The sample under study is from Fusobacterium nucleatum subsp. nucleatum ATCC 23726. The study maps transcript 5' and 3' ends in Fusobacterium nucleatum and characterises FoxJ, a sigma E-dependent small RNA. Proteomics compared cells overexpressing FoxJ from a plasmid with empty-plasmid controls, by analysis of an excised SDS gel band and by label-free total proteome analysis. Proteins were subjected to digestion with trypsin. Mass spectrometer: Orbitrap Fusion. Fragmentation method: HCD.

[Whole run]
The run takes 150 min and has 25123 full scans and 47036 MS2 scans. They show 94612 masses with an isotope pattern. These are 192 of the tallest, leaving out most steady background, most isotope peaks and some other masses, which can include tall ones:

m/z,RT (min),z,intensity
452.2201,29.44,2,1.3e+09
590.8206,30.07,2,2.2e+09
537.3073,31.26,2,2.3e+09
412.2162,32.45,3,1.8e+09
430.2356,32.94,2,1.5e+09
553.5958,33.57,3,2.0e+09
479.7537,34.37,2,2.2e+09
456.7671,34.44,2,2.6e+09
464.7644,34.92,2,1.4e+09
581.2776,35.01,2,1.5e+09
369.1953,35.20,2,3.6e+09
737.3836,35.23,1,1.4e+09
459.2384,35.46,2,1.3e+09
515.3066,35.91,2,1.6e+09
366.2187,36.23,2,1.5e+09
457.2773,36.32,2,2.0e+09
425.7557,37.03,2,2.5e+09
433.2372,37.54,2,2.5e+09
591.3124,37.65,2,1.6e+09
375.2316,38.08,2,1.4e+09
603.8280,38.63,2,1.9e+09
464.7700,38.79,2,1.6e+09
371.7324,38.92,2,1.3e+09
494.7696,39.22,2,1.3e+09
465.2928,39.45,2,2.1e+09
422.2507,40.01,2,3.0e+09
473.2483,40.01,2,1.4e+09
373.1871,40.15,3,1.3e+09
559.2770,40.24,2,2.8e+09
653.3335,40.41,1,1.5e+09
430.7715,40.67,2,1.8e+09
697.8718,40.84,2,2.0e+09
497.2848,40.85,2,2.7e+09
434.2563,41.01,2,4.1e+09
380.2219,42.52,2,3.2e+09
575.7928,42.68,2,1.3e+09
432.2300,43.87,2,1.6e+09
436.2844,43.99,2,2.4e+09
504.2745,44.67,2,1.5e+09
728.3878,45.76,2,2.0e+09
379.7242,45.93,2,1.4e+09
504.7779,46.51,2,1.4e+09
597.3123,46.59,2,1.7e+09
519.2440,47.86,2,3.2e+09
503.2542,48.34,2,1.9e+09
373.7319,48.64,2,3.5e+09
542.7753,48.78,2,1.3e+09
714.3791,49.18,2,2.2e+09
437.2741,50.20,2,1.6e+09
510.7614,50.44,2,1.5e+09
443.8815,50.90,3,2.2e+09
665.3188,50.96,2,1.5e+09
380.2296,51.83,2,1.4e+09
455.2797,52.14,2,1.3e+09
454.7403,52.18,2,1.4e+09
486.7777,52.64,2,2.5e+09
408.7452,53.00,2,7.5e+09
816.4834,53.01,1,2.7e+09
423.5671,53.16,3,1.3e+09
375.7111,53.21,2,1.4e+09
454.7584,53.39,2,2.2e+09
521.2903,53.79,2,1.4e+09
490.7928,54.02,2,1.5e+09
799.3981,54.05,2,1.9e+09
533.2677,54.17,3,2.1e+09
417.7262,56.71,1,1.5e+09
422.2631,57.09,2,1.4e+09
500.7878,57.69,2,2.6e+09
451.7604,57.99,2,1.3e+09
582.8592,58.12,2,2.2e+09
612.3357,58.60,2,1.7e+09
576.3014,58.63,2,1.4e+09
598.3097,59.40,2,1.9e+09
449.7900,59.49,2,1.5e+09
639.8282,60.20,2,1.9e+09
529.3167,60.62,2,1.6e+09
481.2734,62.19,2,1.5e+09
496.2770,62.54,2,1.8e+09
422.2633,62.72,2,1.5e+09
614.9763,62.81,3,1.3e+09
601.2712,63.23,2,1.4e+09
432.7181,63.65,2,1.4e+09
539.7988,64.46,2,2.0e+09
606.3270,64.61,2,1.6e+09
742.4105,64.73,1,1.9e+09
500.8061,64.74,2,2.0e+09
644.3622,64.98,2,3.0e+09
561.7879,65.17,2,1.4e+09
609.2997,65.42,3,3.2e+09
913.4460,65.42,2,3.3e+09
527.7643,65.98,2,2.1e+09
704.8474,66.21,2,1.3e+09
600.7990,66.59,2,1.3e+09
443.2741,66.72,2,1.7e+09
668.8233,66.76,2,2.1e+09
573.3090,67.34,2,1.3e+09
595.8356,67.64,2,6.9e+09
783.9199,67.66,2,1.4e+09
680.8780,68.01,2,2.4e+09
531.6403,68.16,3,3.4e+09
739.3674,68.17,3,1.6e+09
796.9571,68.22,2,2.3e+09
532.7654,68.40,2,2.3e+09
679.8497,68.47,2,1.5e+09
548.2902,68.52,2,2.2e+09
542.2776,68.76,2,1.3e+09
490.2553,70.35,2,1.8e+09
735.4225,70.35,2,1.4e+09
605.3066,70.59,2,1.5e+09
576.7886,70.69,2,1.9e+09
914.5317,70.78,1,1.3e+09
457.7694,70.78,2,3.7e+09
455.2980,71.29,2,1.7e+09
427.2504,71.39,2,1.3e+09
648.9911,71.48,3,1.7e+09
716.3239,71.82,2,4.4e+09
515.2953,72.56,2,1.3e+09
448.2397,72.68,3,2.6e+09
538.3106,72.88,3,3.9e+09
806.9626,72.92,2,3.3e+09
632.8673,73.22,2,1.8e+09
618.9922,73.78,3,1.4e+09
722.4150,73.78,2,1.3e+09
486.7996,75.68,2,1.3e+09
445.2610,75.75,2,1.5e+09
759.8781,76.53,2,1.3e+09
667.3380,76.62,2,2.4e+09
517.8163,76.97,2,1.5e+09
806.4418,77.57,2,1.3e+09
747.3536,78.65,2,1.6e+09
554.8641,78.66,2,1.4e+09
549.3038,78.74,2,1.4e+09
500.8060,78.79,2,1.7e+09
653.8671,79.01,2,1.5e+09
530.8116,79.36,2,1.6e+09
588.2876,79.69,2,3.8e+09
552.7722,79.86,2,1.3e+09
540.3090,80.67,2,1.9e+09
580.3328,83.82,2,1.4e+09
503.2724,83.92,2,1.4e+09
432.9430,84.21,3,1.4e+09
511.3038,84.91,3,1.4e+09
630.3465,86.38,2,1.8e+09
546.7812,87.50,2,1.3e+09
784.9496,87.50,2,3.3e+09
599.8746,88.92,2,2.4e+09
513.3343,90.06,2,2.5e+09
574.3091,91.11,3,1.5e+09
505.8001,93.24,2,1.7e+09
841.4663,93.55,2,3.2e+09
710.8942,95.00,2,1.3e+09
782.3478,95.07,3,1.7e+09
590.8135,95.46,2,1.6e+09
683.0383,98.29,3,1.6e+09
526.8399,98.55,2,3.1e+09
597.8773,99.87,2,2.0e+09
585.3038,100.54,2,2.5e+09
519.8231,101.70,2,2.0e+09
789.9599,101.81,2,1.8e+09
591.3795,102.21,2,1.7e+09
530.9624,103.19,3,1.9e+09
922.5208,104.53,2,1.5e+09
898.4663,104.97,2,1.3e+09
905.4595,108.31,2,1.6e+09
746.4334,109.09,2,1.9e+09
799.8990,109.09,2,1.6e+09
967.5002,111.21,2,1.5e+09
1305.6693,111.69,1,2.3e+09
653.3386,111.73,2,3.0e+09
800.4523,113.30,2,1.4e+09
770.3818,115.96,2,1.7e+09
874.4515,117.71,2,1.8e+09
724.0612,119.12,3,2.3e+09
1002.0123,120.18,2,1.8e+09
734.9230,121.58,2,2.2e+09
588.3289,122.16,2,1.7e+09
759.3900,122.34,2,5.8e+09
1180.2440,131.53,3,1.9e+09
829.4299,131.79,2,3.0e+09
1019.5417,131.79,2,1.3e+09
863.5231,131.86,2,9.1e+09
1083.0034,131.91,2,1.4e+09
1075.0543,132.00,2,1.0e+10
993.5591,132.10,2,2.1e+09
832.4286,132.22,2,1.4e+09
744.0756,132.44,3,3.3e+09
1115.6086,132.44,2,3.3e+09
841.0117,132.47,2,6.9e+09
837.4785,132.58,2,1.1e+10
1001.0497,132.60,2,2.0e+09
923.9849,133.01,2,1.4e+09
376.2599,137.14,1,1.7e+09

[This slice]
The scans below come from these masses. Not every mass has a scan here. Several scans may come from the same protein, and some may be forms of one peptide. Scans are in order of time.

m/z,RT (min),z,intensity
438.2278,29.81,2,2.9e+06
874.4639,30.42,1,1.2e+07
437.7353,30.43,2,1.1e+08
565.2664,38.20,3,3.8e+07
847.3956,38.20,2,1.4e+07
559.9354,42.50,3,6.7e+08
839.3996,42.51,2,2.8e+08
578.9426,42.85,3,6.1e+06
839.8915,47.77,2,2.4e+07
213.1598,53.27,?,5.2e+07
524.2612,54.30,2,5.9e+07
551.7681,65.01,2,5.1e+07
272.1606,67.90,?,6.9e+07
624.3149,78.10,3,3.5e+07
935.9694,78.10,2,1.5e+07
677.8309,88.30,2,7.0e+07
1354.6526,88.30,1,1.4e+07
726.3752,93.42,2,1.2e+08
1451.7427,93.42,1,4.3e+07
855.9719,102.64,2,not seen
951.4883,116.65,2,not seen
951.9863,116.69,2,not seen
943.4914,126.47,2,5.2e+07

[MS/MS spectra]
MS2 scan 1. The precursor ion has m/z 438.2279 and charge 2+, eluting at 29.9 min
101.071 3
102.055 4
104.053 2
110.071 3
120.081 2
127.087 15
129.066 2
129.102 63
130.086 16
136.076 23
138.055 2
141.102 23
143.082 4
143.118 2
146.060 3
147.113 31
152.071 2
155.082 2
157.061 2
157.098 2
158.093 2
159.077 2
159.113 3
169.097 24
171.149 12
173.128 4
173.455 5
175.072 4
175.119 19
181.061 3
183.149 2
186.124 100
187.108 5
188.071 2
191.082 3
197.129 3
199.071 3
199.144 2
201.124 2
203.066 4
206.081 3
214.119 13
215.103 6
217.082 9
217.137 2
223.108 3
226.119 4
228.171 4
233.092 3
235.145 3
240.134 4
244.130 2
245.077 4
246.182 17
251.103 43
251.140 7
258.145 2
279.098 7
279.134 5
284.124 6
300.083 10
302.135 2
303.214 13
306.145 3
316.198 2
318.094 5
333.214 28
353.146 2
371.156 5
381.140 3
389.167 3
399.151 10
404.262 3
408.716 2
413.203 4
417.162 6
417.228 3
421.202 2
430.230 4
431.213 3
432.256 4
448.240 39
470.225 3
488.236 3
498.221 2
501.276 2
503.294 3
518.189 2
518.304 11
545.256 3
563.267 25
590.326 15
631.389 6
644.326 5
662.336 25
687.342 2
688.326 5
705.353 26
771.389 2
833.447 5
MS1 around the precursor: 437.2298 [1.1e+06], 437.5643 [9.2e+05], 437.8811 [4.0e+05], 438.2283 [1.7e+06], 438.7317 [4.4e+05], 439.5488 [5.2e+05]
Assignment: NVVDN(deam)SVK
Match confidence: near certain, 99%
Could also be: none in contention
Fragment assignments: {"y1": 147.113, "y2": 246.182, "y3": 333.214, "y4": 448.240, "y5": 563.267, "y6": 662.336, "b2": 214.119, "y1-H2O": 129.102, "y1-NH3": 130.086, "y2-H2O": 228.171, "y4-H2O": 430.230, "y4-NH3": 431.213, "y5-H2O": 545.256, "y6-H2O": 644.326, "a2": 186.124, "N(deam)SV-H2O internal": 284.124, "DN(deam)S-H2O internal": 300.083, "N(deam)SV internal": 302.135, "DN(deam)S internal": 318.094, "VDN(deam)S internal": 417.162}

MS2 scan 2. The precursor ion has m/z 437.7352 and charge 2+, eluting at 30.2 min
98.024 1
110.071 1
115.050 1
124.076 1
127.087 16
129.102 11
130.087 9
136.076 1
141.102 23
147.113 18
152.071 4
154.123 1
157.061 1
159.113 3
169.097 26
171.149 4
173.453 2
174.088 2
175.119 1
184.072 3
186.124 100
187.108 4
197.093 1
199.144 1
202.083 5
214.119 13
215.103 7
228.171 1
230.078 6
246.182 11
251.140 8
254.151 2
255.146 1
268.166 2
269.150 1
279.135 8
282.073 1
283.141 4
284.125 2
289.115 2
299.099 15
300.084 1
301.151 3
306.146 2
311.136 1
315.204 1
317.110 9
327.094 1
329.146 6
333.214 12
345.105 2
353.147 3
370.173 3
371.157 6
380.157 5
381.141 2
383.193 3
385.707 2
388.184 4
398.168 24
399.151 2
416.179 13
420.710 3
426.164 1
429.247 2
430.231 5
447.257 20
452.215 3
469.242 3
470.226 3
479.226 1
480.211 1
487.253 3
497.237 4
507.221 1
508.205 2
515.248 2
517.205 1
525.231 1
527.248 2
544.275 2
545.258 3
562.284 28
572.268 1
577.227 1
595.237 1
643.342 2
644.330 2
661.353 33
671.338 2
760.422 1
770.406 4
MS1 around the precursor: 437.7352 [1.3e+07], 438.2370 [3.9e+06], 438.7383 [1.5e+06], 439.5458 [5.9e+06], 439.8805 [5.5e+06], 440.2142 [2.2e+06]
Compared with scan 1, the neutral mass is about 0.99 Da lighter. The peaks in common include that scan's b2, y1, y2 and y3. Moved by the same mass: scan 1's y4 to 447.257, y5 to 562.284, y6 to 661.353.
Assignment: NVVDNSVK
Match confidence: near certain, 99%
Could also be: none in contention
Fragment assignments: {"y1": 147.113, "y2": 246.182, "y3": 333.214, "y4": 447.257, "y5": 562.284, "y6": 661.353, "y7": 760.422, "b2": 214.119, "y1-H2O": 129.102, "y1-NH3": 130.087, "y2-H2O": 228.171, "y3-H2O": 315.204, "y4-H2O": 429.247, "y4-NH3": 430.231, "y5-H2O": 544.275, "y5-NH3": 545.258, "y6-H2O": 643.342, "y6-NH3": 644.330, "b2-NH3": 197.093, "b5-NH3": 525.231, "a2": 186.124, "SV-CO internal": 159.113, "SV-H2O internal": 169.097, "VV-CO internal": 171.149, "NS-CO internal": 174.088, "NS-H2O internal": 184.072, "SV internal": 187.108, "VV internal": 199.144, "NS internal": 202.083, "VD internal": 215.103, "DN internal": 230.078, "NSV-H2O internal": 283.141, "DNS-H2O internal": 299.099, "NSV internal": 301.151, "DNS internal": 317.110, "VDN internal": 329.146, "VDNS internal": 416.179}

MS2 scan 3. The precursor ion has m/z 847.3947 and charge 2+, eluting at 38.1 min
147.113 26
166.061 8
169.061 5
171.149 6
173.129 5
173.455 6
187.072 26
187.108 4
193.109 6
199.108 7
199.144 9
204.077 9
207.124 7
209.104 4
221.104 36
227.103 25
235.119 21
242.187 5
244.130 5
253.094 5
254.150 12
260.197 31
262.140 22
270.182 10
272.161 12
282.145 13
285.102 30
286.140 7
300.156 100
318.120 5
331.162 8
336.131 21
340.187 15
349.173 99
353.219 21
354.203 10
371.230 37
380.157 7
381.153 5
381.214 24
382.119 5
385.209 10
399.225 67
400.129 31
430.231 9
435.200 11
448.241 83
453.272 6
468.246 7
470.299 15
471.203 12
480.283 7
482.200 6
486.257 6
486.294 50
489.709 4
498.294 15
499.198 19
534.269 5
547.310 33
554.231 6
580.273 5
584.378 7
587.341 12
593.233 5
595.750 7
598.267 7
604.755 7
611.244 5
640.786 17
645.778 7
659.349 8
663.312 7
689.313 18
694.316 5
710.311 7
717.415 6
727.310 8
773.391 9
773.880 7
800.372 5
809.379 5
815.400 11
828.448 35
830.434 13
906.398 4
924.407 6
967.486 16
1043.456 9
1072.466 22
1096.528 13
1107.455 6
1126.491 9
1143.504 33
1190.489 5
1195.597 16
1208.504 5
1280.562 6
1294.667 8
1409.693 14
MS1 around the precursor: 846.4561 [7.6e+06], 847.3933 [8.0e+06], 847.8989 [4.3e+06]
Assignment: M(ox)HDVVEHNETPELK
Match confidence: near certain, 99%
Could also be: none in contention
Fragment assignments: {"y1": 147.113, "y2": 260.197, "y4": 486.294, "y5": 587.341, "y7": 830.434, "y8": 967.486, "y9": 1096.528, "y10": 1195.597, "y11": 1294.667, "y12": 1409.693, "y13^2": 773.880, "b2": 285.102, "b3": 400.129, "b4": 499.198, "b5": 598.267, "b6": 727.310, "b8^2": 489.709, "b9": 1107.455, "b9^2": 554.231, "b10": 1208.504, "b10^2": 604.755, "y2-H2O": 242.187, "y3-H2O": 371.230, "b2-CH4SO": 221.104, "b3-CH4SO": 336.131, "b3-H2O": 382.119, "b4-CH4SO": 435.200, "b5-CH4SO": 534.269, "b6-CH4SO": 663.312, "b7-CH4SO": 800.372, "b9-CH4SO": 1043.456, "b10-H2O": 1190.489, "b10-H2O^2": 595.750, "a4": 471.203, "p-CH4SO^2": 815.400, "PEL internal": 340.187, "EHN internal": 381.153, "HNET internal": 482.200}

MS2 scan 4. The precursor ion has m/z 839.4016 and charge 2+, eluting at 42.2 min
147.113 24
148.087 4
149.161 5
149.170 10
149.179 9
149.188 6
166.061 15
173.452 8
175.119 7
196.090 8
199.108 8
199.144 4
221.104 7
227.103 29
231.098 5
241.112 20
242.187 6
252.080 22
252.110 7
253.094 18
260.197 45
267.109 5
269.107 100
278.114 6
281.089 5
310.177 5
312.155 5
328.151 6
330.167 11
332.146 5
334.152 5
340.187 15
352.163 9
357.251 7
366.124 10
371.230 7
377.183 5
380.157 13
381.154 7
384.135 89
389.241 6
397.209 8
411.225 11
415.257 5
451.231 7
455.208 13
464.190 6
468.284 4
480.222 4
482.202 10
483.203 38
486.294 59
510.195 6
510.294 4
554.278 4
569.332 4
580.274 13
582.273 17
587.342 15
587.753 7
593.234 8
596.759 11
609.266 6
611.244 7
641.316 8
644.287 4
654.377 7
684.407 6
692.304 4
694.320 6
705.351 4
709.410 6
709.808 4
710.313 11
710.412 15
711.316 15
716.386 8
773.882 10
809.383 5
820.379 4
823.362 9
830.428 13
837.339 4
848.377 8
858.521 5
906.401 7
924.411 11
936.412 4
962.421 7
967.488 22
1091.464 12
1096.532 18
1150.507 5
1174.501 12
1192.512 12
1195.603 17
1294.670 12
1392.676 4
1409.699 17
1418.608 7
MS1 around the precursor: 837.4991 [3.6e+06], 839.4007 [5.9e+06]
Compared with scan 3, the neutral mass is about 15.99 Da lighter. The peaks in common include scan 3's y5, y7, y8, y9, y10, y11, y12 and y13^2. Shifted by that mass: scan 3's b3 to 384.135, b4 to 483.203, b5 to 582.273, b6 to 711.316, b9 to 1091.464.
Assignment: MHDVVEHNETPELK
Match confidence: near certain, 99%
Could also be: none in contention
Fragment assignments: {"y1": 147.113, "y2": 260.197, "y3": 389.241, "y4": 486.294, "y5": 587.342, "y6": 716.386, "y7": 830.428, "y8": 967.488, "y9": 1096.532, "y10": 1195.603, "y11": 1294.670, "y12": 1409.699, "y12^2": 705.351, "y13^2": 773.882, "b2": 269.107, "b3": 384.135, "b4": 483.203, "b5": 582.273, "b6": 711.316, "b7": 848.377, "b8": 962.421, "b9": 1091.464, "b10": 1192.512, "b10^2": 596.759, "b12": 1418.608, "b12^2": 709.808, "y2-H2O": 242.187, "y3-H2O": 371.230, "y4-H2O": 468.284, "y5-H2O": 569.332, "y12-NH3": 1392.676, "b3-H2O": 366.124, "b10-H2O": 1174.501, "b10-H2O^2": 587.753, "a2": 241.112, "a4": 455.208, "a5": 554.278, "a7": 820.379, "TP internal": 199.108, "VV internal": 199.144, "PE internal": 227.103, "ET internal": 231.098, "HN internal": 252.110, "HD internal": 253.094, "EH internal": 267.109, "ETP internal": 328.151, "PEL internal": 340.187, "HDV internal": 352.163, "EHN internal": 381.154, "HDVV internal": 451.231, "VEHN internal": 480.222, "HNET internal": 482.202, "EHNE internal": 510.195}

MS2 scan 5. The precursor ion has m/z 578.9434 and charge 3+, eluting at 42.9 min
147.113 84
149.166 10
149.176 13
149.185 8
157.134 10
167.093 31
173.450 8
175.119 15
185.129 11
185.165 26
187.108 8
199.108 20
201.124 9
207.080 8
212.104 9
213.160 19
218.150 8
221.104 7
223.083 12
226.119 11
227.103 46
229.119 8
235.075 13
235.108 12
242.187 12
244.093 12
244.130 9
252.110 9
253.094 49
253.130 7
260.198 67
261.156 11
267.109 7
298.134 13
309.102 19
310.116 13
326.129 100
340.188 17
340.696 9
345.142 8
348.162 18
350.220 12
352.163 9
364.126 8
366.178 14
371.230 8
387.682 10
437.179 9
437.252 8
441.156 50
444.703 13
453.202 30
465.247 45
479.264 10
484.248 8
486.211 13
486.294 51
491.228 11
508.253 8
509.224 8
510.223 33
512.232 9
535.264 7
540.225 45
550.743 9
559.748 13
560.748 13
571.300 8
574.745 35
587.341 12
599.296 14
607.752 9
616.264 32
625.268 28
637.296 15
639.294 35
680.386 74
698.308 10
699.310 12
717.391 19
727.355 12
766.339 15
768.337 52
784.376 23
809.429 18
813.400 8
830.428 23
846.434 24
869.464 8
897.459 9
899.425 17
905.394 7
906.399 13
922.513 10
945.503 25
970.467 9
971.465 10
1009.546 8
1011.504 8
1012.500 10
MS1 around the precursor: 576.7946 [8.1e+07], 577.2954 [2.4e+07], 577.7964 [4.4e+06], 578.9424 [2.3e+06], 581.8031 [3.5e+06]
Compared with scan 4, the neutral mass is about 57.02 Da heavier. The peaks in common include scan 4's y1, y2, y4, y5 and y7. Shifted by that mass: scan 4's b2 to 326.129, b3 to 441.156, b4 to 540.225, b5 to 639.294, b6 to 768.337.
Assignment: MH(cam)DVVEHNETPELK
Match confidence: likely, 65%
Could also be: (cam)-MHDVVEHNETPELK [long shot, 10%]
Same sequence; the site is what is uncertain.
Fragment assignments (first sequence): {"y1": 147.113, "y2": 260.198, "y4": 486.294, "y5": 587.341, "y7": 830.428, "y8^2": 484.248, "y13^3": 535.264, "b2": 326.129, "b3": 441.156, "b4": 540.225, "b5": 639.294, "b6": 768.337, "b7": 905.394, "b7^2": 453.202, "b8^2": 510.223, "b9^2": 574.745, "b10^2": 625.268, "y2-H2O": 242.187, "y3-H2O": 371.230, "y7-NH3": 813.400, "b10-H2O^2": 616.264, "a2": 298.134, "a4": 512.232, "PEL internal": 340.188, "NET internal": 345.142, "VEH internal": 366.178, "VVEH internal": 465.247, "H(cam)DVV internal": 508.253}

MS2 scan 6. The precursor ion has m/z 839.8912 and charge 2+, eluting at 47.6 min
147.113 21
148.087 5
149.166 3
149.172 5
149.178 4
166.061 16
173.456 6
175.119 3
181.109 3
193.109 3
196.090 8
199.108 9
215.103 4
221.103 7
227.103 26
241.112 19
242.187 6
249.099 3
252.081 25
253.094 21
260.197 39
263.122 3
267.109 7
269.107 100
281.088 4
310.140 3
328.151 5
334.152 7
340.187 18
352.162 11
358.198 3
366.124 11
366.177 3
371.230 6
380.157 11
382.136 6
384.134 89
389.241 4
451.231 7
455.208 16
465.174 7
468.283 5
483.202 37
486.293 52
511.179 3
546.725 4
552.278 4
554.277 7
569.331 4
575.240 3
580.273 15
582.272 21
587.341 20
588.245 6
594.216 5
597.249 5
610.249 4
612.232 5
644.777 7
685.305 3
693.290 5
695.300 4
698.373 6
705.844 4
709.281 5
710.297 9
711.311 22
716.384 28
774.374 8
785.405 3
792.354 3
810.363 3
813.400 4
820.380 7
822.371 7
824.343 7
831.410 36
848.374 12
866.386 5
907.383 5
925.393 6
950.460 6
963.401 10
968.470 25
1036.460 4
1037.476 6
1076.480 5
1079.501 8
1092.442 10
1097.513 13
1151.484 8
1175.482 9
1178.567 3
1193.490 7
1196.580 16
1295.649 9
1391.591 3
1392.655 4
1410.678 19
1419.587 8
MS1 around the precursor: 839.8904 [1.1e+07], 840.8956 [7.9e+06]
Against scan 4, this peptide measures about 0.98 Da heavier. The peaks in common include scan 4's b6, b7, y1, y2, y3, y4, y5 and y6. Shifted by that mass, divided by the ion's charge: scan 4's b8 to 963.401, b9 to 1092.442, b10 to 1193.490, b10^2 to 597.249, b12 to 1419.587.
Assignment: MHDVVEHN(deam)ETPELK
Match confidence: near certain, 99%
Could also be: none in contention
Fragment assignments: {"y1": 147.113, "y2": 260.197, "y3": 389.241, "y4": 486.293, "y5": 587.341, "y6": 716.384, "y7": 831.410, "y8": 968.470, "y9": 1097.513, "y10": 1196.580, "y11": 1295.649, "y12": 1410.678, "y12^2": 705.844, "y13^2": 774.374, "b2": 269.107, "b3": 384.134, "b4": 483.202, "b5": 582.272, "b6": 711.311, "b7": 848.374, "b8": 963.401, "b9": 1092.442, "b9^2": 546.725, "b10": 1193.490, "b10^2": 597.249, "b12": 1419.587, "b12^2": 710.297, "y2-H2O": 242.187, "y3-H2O": 371.230, "y4-H2O": 468.283, "y5-H2O": 569.331, "y6-H2O": 698.373, "y7-H2O": 813.400, "y8-H2O": 950.460, "y9-H2O": 1079.501, "y10-H2O": 1178.567, "y12-H2O": 1392.655, "b3-H2O": 366.124, "b10-H2O": 1175.482, "b10-H2O^2": 588.245, "a2": 241.112, "a4": 455.208, "a5": 554.277, "a7": 820.380, "a12": 1391.591, "TP internal": 199.108, "DV internal": 215.103, "PE internal": 227.103, "EH-H2O internal": 249.099, "HD internal": 253.094, "EH internal": 267.109, "ETP-H2O internal": 310.140, "ETP internal": 328.151, "PEL internal": 340.187, "HDV internal": 352.162, "VEH internal": 366.177, "EHN(deam) internal": 382.136, "HDVV internal": 451.231, "EHN(deam)E internal": 511.179}

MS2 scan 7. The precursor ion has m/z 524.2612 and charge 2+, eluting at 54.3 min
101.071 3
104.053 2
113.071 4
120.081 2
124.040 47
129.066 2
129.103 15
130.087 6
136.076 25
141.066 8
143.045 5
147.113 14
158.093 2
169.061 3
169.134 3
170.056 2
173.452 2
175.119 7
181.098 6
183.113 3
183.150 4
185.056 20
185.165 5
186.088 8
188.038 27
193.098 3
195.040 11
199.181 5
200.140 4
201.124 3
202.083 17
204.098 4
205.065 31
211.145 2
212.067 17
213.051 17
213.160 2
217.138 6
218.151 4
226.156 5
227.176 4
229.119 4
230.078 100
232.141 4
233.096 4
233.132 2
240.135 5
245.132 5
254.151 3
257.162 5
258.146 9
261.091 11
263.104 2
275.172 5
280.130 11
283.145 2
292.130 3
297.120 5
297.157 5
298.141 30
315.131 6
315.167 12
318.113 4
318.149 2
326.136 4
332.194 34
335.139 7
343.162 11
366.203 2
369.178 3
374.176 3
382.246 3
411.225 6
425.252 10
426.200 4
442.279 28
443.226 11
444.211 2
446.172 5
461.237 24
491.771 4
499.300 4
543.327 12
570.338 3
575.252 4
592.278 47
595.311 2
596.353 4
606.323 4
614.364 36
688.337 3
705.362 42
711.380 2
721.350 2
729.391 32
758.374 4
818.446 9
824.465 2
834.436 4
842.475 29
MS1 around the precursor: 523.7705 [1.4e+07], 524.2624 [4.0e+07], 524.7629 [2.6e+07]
Assignment: DNILMEGQK
Match confidence: near certain, 99%
Could also be: none in contention
Fragment assignments: {"y1": 147.113, "y2": 275.172, "y3": 332.194, "y4": 461.237, "y5": 592.278, "y6": 705.362, "y7": 818.446, "b2": 230.078, "b3": 343.162, "y1-H2O": 129.103, "y1-NH3": 130.087, "y2-H2O": 257.162, "y2-NH3": 258.146, "y4-H2O": 443.226, "y4-NH3": 444.211, "y5-NH3": 575.252, "y6-NH3": 688.337, "b2-H2O": 212.067, "b2-NH3": 213.051, "b3-NH3": 326.136, "a2": 202.083, "a3": 315.167, "EGQ-H2O internal": 297.120, "EGQ internal": 315.131, "MEG internal": 318.113, "LME internal": 374.176, "MEGQ internal": 446.172, "immonium Q": 101.071, "immonium M": 104.053}
Further peaks fit a co-eluting peptide: GM(ox)LDATPLGR (2+, m/z 523.77): y1 175.119, b2 205.065, y2 232.141, b3 318.149, y4 442.279, y5 543.327, y6 614.364, y7 729.391, y8 842.475

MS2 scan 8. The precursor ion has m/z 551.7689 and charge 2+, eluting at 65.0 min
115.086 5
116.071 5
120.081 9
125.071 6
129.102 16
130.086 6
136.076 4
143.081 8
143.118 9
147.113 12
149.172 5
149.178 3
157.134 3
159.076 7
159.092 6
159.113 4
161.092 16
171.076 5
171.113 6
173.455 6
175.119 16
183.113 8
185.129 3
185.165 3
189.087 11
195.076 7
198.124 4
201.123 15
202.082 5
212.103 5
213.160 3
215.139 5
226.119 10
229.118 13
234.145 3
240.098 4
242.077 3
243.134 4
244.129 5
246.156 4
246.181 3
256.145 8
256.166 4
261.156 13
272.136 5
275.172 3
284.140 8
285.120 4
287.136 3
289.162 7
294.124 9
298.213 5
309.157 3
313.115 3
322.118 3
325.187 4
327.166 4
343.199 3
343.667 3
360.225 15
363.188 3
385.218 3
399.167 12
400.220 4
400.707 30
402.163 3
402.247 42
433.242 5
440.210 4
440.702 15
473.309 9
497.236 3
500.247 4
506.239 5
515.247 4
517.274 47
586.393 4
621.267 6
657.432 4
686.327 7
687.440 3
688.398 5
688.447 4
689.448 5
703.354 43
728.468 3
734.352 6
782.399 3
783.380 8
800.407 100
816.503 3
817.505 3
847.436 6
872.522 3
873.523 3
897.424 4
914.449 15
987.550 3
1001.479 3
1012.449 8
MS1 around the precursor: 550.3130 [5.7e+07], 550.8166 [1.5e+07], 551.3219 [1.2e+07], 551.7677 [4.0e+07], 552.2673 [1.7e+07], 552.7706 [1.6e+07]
Assignment: TSNPWDLNR
Match confidence: near certain, 99%
Could also be: none in contention
Fragment assignments: {"y1": 175.119, "y2": 289.162, "y3": 402.247, "y4": 517.274, "y5": 703.354, "y6": 800.407, "y6^2": 400.707, "y7": 914.449, "y8": 1001.479, "b2": 189.087, "y2-NH3": 272.136, "y3-NH3": 385.218, "y4-NH3": 500.247, "y5-NH3": 686.327, "y5-NH3^2": 343.667, "y6-H2O": 782.399, "y6-NH3": 783.380, "y7-NH3": 897.424, "b2-H2O": 171.076, "b3-H2O": 285.120, "a2": 161.092, "SN internal": 202.082, "NP internal": 212.103, "PW-CO internal": 256.145, "PW internal": 284.140, "PWD internal": 399.167, "immonium W": 159.092}
Further peaks fit a co-eluting peptide: LDGSAALLVNK (2+, m/z 550.82): y1 147.113, b2 229.118, y2 261.156, y3 360.225, y4 473.309, b6 515.247, y5 586.393, y6 657.432, y7 728.468, y9 872.522, y10 987.550

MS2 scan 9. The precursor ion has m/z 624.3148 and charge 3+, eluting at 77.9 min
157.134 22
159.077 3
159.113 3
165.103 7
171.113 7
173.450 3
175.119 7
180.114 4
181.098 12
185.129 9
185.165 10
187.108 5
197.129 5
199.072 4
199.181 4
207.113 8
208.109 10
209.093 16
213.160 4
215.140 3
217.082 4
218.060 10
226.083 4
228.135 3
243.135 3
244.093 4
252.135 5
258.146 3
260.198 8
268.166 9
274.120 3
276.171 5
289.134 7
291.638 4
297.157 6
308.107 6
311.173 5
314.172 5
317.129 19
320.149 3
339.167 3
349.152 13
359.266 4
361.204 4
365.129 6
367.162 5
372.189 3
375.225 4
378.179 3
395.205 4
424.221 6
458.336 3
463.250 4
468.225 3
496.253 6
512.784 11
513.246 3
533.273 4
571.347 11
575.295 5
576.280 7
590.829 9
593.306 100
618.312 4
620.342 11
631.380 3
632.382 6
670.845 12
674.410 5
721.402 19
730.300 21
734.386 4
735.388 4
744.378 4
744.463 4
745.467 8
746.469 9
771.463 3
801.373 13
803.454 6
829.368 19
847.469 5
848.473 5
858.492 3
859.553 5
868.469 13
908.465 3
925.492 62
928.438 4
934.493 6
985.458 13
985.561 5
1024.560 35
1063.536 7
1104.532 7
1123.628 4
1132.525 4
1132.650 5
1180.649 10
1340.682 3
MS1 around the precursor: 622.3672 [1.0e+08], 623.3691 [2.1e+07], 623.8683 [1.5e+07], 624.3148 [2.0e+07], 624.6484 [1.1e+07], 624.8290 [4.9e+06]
Assignment: QPASFC(cam)GVVGFKPTYGR
Match confidence: near certain, 99%
Could also be: none in contention
Fragment assignments: {"y1": 175.119, "y3": 395.205, "y4": 496.253, "y5": 593.306, "y6": 721.402, "y6^2": 361.204, "y7": 868.469, "y8": 925.492, "y8^2": 463.250, "y9": 1024.560, "y9^2": 512.784, "y10": 1123.628, "y11": 1180.649, "y11^2": 590.829, "y12": 1340.682, "y12^2": 670.845, "y13^2": 744.378, "b3": 297.157, "y3-NH3": 378.179, "y5-H2O": 575.295, "y5-NH3": 576.280, "y8-NH3": 908.465, "b2-H2O": 208.109, "b2-NH3": 209.093, "b4-NH3": 367.162, "b5-H2O": 513.246, "b7-H2O": 730.300, "b8-H2O": 829.368, "b9-H2O": 928.438, "b10-H2O": 985.458, "b11-H2O": 1132.525, "p-H2O^3": 618.312, "AS internal": 159.077, "C(cam)G internal": 218.060, "FK internal": 276.171, "FC(cam) internal": 308.107, "C(cam)GV internal": 317.129, "FC(cam)G internal": 365.129}

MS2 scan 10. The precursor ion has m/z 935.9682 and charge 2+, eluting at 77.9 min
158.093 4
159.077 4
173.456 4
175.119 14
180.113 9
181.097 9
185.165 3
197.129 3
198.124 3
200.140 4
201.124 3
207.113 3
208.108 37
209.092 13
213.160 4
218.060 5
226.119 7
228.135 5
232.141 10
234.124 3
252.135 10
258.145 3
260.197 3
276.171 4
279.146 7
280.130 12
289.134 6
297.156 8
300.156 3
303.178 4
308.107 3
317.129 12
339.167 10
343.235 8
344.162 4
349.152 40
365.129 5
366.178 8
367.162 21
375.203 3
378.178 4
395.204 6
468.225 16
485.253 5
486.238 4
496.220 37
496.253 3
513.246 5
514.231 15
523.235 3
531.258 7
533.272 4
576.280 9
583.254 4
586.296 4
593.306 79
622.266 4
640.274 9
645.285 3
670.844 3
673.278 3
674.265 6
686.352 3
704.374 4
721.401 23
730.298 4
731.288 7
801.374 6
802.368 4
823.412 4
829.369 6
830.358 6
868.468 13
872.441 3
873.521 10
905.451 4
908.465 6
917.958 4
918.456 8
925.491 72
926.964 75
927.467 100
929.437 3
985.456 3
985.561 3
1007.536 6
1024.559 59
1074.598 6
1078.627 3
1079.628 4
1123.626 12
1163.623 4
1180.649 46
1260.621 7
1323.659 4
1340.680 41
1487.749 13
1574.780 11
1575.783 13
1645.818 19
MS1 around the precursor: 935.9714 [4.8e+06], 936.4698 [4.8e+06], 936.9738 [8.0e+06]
The same neutral mass as scan 9, at another charge and at about the same time. Shared peaks include scan 9's y6, y7, y8, y9, y10, y11, y12 and y12^2.
Assignment: QPASFC(cam)GVVGFKPTYGR
Match confidence: near certain, 99%
Could also be: none in contention
Fragment assignments: {"y1": 175.119, "y2": 232.141, "y3": 395.204, "y4": 496.253, "y5": 593.306, "y6": 721.401, "y7": 868.468, "y8": 925.491, "y9": 1024.559, "y10": 1123.626, "y11": 1180.649, "y12": 1340.680, "y12^2": 670.844, "y13": 1487.749, "y14": 1574.780, "y15": 1645.818, "y15^2": 823.412, "b2": 226.119, "b3": 297.156, "b5": 531.258, "y1-NH3": 158.093, "y3-NH3": 378.178, "y5-NH3": 576.280, "y6-NH3": 704.374, "y8-NH3": 908.465, "y9-NH3": 1007.536, "y11-NH3": 1163.623, "y12-NH3": 1323.659, "b2-H2O": 208.108, "b2-NH3": 209.092, "b3-H2O": 279.146, "b3-NH3": 280.130, "b4-H2O": 366.178, "b4-NH3": 367.162, "b5-H2O": 513.246, "b5-NH3": 514.231, "b6-H2O": 673.278, "b6-NH3": 674.265, "b7-H2O": 730.298, "b7-NH3": 731.288, "b8-H2O": 829.369, "b8-NH3": 830.358, "b10-H2O": 985.456, "b12-H2O": 1260.621, "a2": 198.124, "p-H2O^2": 926.964, "AS internal": 159.077, "C(cam)G internal": 218.060, "FK internal": 276.171, "FC(cam) internal": 308.107, "C(cam)GV internal": 317.129, "FC(cam)G internal": 365.129, "p-H2O^2 13C": 927.467, "y14 13C": 1575.783}

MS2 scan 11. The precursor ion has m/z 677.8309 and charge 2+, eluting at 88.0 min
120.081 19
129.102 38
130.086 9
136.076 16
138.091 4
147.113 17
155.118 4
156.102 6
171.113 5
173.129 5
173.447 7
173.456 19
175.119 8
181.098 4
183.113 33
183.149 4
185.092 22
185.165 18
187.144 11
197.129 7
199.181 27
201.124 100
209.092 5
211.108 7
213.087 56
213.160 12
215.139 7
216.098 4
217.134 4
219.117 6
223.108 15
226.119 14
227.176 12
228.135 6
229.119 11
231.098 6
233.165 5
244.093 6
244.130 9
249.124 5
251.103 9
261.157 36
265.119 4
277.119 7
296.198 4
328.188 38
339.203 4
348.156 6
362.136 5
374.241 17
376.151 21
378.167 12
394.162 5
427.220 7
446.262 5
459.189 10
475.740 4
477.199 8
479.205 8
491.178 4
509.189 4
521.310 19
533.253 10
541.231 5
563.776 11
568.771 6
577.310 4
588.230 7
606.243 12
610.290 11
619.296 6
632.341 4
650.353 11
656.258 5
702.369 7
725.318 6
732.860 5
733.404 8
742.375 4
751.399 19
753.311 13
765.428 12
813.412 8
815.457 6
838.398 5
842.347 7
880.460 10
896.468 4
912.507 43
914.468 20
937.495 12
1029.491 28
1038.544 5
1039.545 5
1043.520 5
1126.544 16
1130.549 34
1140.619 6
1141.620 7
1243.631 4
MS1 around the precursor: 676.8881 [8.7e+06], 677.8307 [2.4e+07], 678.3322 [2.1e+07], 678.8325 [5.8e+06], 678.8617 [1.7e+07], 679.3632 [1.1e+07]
Assignment: EVPDYTEFLNK
Match confidence: near certain, 99%
Could also be: none in contention
Fragment assignments: {"y1": 147.113, "y2": 261.157, "y3": 374.241, "y4": 521.310, "y5": 650.353, "y6": 751.399, "y7": 914.468, "y8": 1029.491, "y9": 1126.544, "y9^2": 563.776, "b2": 229.119, "y1-H2O": 129.102, "y1-NH3": 130.086, "y2-NH3": 244.130, "y5-H2O": 632.341, "b2-H2O": 211.108, "a2": 201.124, "PDY internal": 376.151, "TEF internal": 378.167, "YTE internal": 394.162, "PDYT internal": 477.199, "DYTE internal": 509.189, "YTEF internal": 541.231, "PDYTE internal": 606.243, "PDYTEF internal": 753.311, "immonium F": 120.081, "immonium Y": 136.076}

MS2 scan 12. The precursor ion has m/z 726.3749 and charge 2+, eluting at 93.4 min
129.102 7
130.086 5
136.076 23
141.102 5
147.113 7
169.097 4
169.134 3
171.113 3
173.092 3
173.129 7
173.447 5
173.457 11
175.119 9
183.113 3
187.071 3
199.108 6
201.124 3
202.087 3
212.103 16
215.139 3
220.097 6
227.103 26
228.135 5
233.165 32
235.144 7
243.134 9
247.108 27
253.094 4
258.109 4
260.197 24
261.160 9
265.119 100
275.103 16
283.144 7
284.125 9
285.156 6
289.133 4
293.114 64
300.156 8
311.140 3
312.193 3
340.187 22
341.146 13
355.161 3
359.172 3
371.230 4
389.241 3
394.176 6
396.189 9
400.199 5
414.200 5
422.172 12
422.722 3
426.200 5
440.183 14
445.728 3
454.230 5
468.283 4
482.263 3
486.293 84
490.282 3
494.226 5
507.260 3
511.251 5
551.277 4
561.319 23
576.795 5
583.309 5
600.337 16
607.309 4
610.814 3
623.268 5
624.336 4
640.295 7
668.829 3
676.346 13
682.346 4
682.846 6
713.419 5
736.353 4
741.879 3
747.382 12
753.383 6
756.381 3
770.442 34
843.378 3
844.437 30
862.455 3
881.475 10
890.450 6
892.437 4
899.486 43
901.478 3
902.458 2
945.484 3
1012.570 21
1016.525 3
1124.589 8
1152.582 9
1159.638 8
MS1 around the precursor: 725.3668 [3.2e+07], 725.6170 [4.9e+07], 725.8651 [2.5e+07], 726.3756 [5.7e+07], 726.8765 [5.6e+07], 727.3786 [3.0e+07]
Assignment: EYFIEGLNPEIK
Match confidence: near certain, 99%
Could also be: none in contention
Fragment assignments: {"y1": 147.113, "y2": 260.197, "y3": 389.241, "y4": 486.293, "y5": 600.337, "y6": 713.419, "y7": 770.442, "y8": 899.486, "y9": 1012.570, "y10": 1159.638, "b2": 293.114, "b3": 440.183, "y1-H2O": 129.102, "y1-NH3": 130.086, "y3-H2O": 371.230, "y4-H2O": 468.283, "y5-NH3": 583.309, "y8-H2O": 881.475, "b2-H2O": 275.103, "b3-H2O": 422.172, "a2": 265.119, "GL internal": 171.113, "EG internal": 187.071, "PE-CO internal": 199.108, "NP internal": 212.103, "IE-CO internal": 215.139, "PE internal": 227.103, "LN internal": 228.135, "FI-CO internal": 233.165, "IE internal": 243.134, "FI internal": 261.160, "YF-CO internal": 283.144, "GLN internal": 285.156, "IEG internal": 300.156, "YF internal": 311.140, "PEI internal": 340.187, "NPE internal": 341.146, "EGLN internal": 414.200, "LNPE internal": 454.230, "immonium Y": 136.076}

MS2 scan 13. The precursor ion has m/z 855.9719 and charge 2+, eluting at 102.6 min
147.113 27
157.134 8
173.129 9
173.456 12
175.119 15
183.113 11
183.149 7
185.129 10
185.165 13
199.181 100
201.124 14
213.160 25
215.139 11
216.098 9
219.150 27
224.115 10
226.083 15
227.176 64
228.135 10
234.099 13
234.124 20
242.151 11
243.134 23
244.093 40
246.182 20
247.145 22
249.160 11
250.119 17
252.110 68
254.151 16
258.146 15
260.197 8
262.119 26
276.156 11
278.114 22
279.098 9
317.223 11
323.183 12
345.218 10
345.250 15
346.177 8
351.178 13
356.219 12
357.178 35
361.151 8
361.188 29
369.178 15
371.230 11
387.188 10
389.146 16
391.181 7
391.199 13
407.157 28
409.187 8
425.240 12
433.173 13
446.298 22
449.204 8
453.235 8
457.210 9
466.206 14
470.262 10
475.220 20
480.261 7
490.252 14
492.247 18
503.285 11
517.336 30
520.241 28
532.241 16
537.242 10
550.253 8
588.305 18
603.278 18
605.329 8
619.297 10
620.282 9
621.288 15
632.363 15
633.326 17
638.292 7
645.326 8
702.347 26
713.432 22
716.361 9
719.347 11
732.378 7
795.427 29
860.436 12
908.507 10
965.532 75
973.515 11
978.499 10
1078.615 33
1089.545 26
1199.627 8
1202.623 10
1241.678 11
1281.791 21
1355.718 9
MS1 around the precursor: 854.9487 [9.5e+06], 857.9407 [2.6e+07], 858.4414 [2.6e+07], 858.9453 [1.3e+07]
Assignment: ILENYIGIYDATVVK
Match confidence: near certain, 99%
Could also be: none in contention
Fragment assignments: {"y1": 147.113, "y2": 246.182, "y3": 345.250, "y4": 446.298, "y5": 517.336, "y6": 632.363, "y7": 795.427, "y8": 908.507, "y9": 965.532, "y10": 1078.615, "y11": 1241.678, "y12": 1355.718, "b2": 227.176, "b3": 356.219, "b4": 470.262, "b5": 633.326, "b4-NH3": 453.235, "a2": 199.181, "a5": 605.329, "LEN internal": 357.178, "ATVV internal": 371.230, "DATV internal": 387.188, "ENY-H2O internal": 389.146, "NYI internal": 391.199, "ENY internal": 407.157, "GIYD internal": 449.204, "LENY internal": 520.241}

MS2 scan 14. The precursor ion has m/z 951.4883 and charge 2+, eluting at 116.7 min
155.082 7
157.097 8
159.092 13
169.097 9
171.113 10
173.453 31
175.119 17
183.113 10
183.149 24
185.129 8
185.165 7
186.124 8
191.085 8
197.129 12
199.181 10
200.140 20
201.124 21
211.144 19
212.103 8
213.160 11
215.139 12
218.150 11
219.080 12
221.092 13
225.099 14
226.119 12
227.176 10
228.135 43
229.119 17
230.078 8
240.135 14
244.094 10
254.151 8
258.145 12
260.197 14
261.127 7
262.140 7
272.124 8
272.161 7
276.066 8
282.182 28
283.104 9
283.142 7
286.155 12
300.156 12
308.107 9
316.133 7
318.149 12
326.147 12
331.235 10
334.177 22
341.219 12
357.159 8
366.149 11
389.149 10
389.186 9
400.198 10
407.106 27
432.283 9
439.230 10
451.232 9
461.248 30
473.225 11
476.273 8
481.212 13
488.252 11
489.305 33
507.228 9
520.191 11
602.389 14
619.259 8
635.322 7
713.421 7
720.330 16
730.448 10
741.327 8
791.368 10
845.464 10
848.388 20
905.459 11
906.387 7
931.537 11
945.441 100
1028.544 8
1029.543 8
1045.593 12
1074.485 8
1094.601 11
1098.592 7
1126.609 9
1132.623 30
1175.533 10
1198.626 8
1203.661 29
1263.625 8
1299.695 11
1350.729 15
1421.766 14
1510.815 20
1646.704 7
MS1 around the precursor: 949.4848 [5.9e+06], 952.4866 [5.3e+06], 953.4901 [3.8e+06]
Assignment: YGLM(ox)AFASSLDQIGTLAK
Match confidence: near certain, 99%
Could also be: none in contention
Fragment assignments: {"y2": 218.150, "y3": 331.235, "y4": 432.283, "y5": 489.305, "y6": 602.389, "y7": 730.448, "y10": 1045.593, "y11": 1132.623, "y12": 1203.661, "y13": 1350.729, "y14": 1421.766, "b2": 221.092, "b3": 334.177, "b4": 481.212, "y2-H2O": 200.140, "y2-NH3": 201.124, "y7-NH3": 713.421, "b5-CH4SO": 488.252, "b6-CH4SO": 635.322, "IGT-H2O internal": 254.151, "IGT internal": 272.161, "GLM(ox) internal": 318.149, "M(ox)AF internal": 366.149, "GLM(ox)A internal": 389.186}

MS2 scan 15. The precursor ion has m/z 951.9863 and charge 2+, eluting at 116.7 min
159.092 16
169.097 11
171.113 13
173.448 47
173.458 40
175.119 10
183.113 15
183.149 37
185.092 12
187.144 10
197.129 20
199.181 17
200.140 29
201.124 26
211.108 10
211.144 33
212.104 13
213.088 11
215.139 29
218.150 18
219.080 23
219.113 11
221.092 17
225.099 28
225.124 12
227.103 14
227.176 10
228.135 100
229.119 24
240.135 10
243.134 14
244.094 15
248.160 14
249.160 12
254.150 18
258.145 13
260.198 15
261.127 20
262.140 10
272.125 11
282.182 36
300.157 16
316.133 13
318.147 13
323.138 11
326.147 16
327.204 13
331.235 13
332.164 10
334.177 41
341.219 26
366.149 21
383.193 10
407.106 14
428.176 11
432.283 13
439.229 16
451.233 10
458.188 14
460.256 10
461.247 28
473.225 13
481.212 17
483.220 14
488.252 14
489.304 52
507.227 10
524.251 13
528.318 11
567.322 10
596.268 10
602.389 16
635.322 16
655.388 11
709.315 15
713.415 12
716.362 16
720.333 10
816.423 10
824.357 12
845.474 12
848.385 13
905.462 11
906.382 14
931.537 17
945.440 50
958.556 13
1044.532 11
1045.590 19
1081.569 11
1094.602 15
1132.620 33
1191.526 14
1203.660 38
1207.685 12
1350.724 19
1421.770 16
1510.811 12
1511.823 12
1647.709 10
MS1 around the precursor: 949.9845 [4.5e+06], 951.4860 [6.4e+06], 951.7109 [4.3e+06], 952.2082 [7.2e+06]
Assignment: YGLM(ox)AFASSLDQIGTLAK at M+1
Match confidence: near certain, 99%
Could also be: none in contention
Fragment assignments: {"y2": 218.150, "y3": 331.235, "y4": 432.283, "y5": 489.304, "y6": 602.389, "y8": 845.474, "y9": 958.556, "y10": 1045.590, "y11": 1132.620, "y12": 1203.660, "y13": 1350.724, "y14": 1421.770, "b2": 221.092, "b3": 334.177, "b4": 481.212, "y2-H2O": 200.140, "y2-NH3": 201.124, "y7-NH3": 713.415, "b5-CH4SO": 488.252, "b6-CH4SO": 635.322, "GLM(ox) internal": 318.147, "LM(ox)A internal": 332.164, "M(ox)AF internal": 366.149}

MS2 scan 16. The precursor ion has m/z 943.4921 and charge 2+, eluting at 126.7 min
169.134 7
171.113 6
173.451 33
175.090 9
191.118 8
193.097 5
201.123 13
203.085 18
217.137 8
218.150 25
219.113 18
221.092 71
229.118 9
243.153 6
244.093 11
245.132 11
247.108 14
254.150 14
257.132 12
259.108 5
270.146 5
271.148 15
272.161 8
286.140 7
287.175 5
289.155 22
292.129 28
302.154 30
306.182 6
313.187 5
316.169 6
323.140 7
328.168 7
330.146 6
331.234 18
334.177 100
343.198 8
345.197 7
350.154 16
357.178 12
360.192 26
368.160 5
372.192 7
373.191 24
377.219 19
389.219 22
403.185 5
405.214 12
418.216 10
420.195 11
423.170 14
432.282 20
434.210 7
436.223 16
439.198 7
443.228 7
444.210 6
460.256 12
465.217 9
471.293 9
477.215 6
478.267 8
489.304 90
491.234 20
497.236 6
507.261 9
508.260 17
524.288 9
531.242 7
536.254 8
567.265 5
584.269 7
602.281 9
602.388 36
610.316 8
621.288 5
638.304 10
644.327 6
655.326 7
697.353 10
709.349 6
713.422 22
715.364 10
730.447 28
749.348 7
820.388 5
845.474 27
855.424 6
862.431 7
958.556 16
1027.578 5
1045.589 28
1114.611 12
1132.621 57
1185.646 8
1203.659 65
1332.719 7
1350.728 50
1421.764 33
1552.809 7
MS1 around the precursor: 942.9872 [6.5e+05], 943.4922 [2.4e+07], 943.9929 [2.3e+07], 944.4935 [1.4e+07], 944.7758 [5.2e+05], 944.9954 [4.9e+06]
Relative to scan 14, this peptide measures about 15.99 Da lighter. Recurring here: that scan's y5, y6, y7, y10, y11, y12, y13 and y14. Moved by the same mass: scan 14's b4 to 465.217.
Assignment: YGLMAFASSLDQIGTLAK
Match confidence: near certain, 99%
Could also be: none in contention
Fragment assignments: {"y2": 218.150, "y3": 331.234, "y4": 432.282, "y5": 489.304, "y6": 602.388, "y7": 730.447, "y8": 845.474, "y9": 958.556, "y10": 1045.589, "y11": 1132.621, "y12": 1203.659, "y13": 1350.728, "y14": 1421.764, "y15": 1552.809, "b2": 221.092, "b3": 334.177, "b4": 465.217, "b5": 536.254, "y2-NH3": 201.123, "y5-H2O": 471.293, "y7-NH3": 713.422, "y10-H2O": 1027.578, "y11-H2O": 1114.611, "y12-H2O": 1185.646, "y13-H2O": 1332.719, "b3-H2O": 316.169, "a2": 193.097, "a3": 306.182, "a5": 508.260, "GL internal": 171.113, "MA-CO internal": 175.090, "AF-CO internal": 191.118, "MA internal": 203.085, "LM-CO internal": 217.137, "AF internal": 219.113, "LD internal": 229.118, "DQ internal": 244.093, "LM internal": 245.132, "IGT-H2O internal": 254.150, "IGT internal": 272.161, "GLM internal": 302.154, "GTLA internal": 343.198, "MAF internal": 350.154, "LDQ internal": 357.178, "GLMA internal": 373.191, "SSLD internal": 403.185, "SLDQ internal": 444.210}

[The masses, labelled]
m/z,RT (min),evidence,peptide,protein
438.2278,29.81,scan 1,NVVDN(deam)SVK,gatA
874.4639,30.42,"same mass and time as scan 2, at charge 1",NVVDNSVK,gatA
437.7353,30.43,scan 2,NVVDNSVK,gatA
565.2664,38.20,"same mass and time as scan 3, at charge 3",M(ox)HDVVEHNETPELK,rpmD
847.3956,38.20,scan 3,M(ox)HDVVEHNETPELK,rpmD
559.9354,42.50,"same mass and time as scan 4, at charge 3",MHDVVEHNETPELK,rpmD
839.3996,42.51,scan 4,MHDVVEHNETPELK,rpmD
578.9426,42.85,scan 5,MH(cam)DVVEHNETPELK (uncertain),"rpmD, if the peptide is right"
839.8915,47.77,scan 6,MHDVVEHN(deam)ETPELK,rpmD
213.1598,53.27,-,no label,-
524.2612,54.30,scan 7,DNILMEGQK,gatA
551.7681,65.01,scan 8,TSNPWDLNR,gatA
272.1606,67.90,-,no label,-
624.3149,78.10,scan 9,QPASFC(cam)GVVGFKPTYGR,gatA
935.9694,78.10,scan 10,QPASFC(cam)GVVGFKPTYGR,gatA
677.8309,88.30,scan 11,EVPDYTEFLNK,gatA
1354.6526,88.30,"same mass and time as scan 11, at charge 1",EVPDYTEFLNK,gatA
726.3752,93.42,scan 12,EYFIEGLNPEIK,gatA
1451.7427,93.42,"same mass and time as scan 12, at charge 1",EYFIEGLNPEIK,gatA
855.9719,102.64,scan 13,ILENYIGIYDATVVK,gatA
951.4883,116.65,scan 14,YGLM(ox)AFASSLDQIGTLAK,gatA
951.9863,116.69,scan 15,YGLM(ox)AFASSLDQIGTLAK at M+1,gatA
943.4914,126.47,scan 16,YGLMAFASSLDQIGTLAK,gatA

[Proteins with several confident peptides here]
- Scans 1, 2, 7, 8, 9, 10, 11, 12, 13, 14, 15 and 16: 8 peptides of Glutamyl-tRNA(Gln) amidotransferase subunit A (gatA, Q8R679). These scans cover residues 83-91, 98-112, 144-152, 184-200, 204-221, 247-257 and 269-288 of its 487 residues.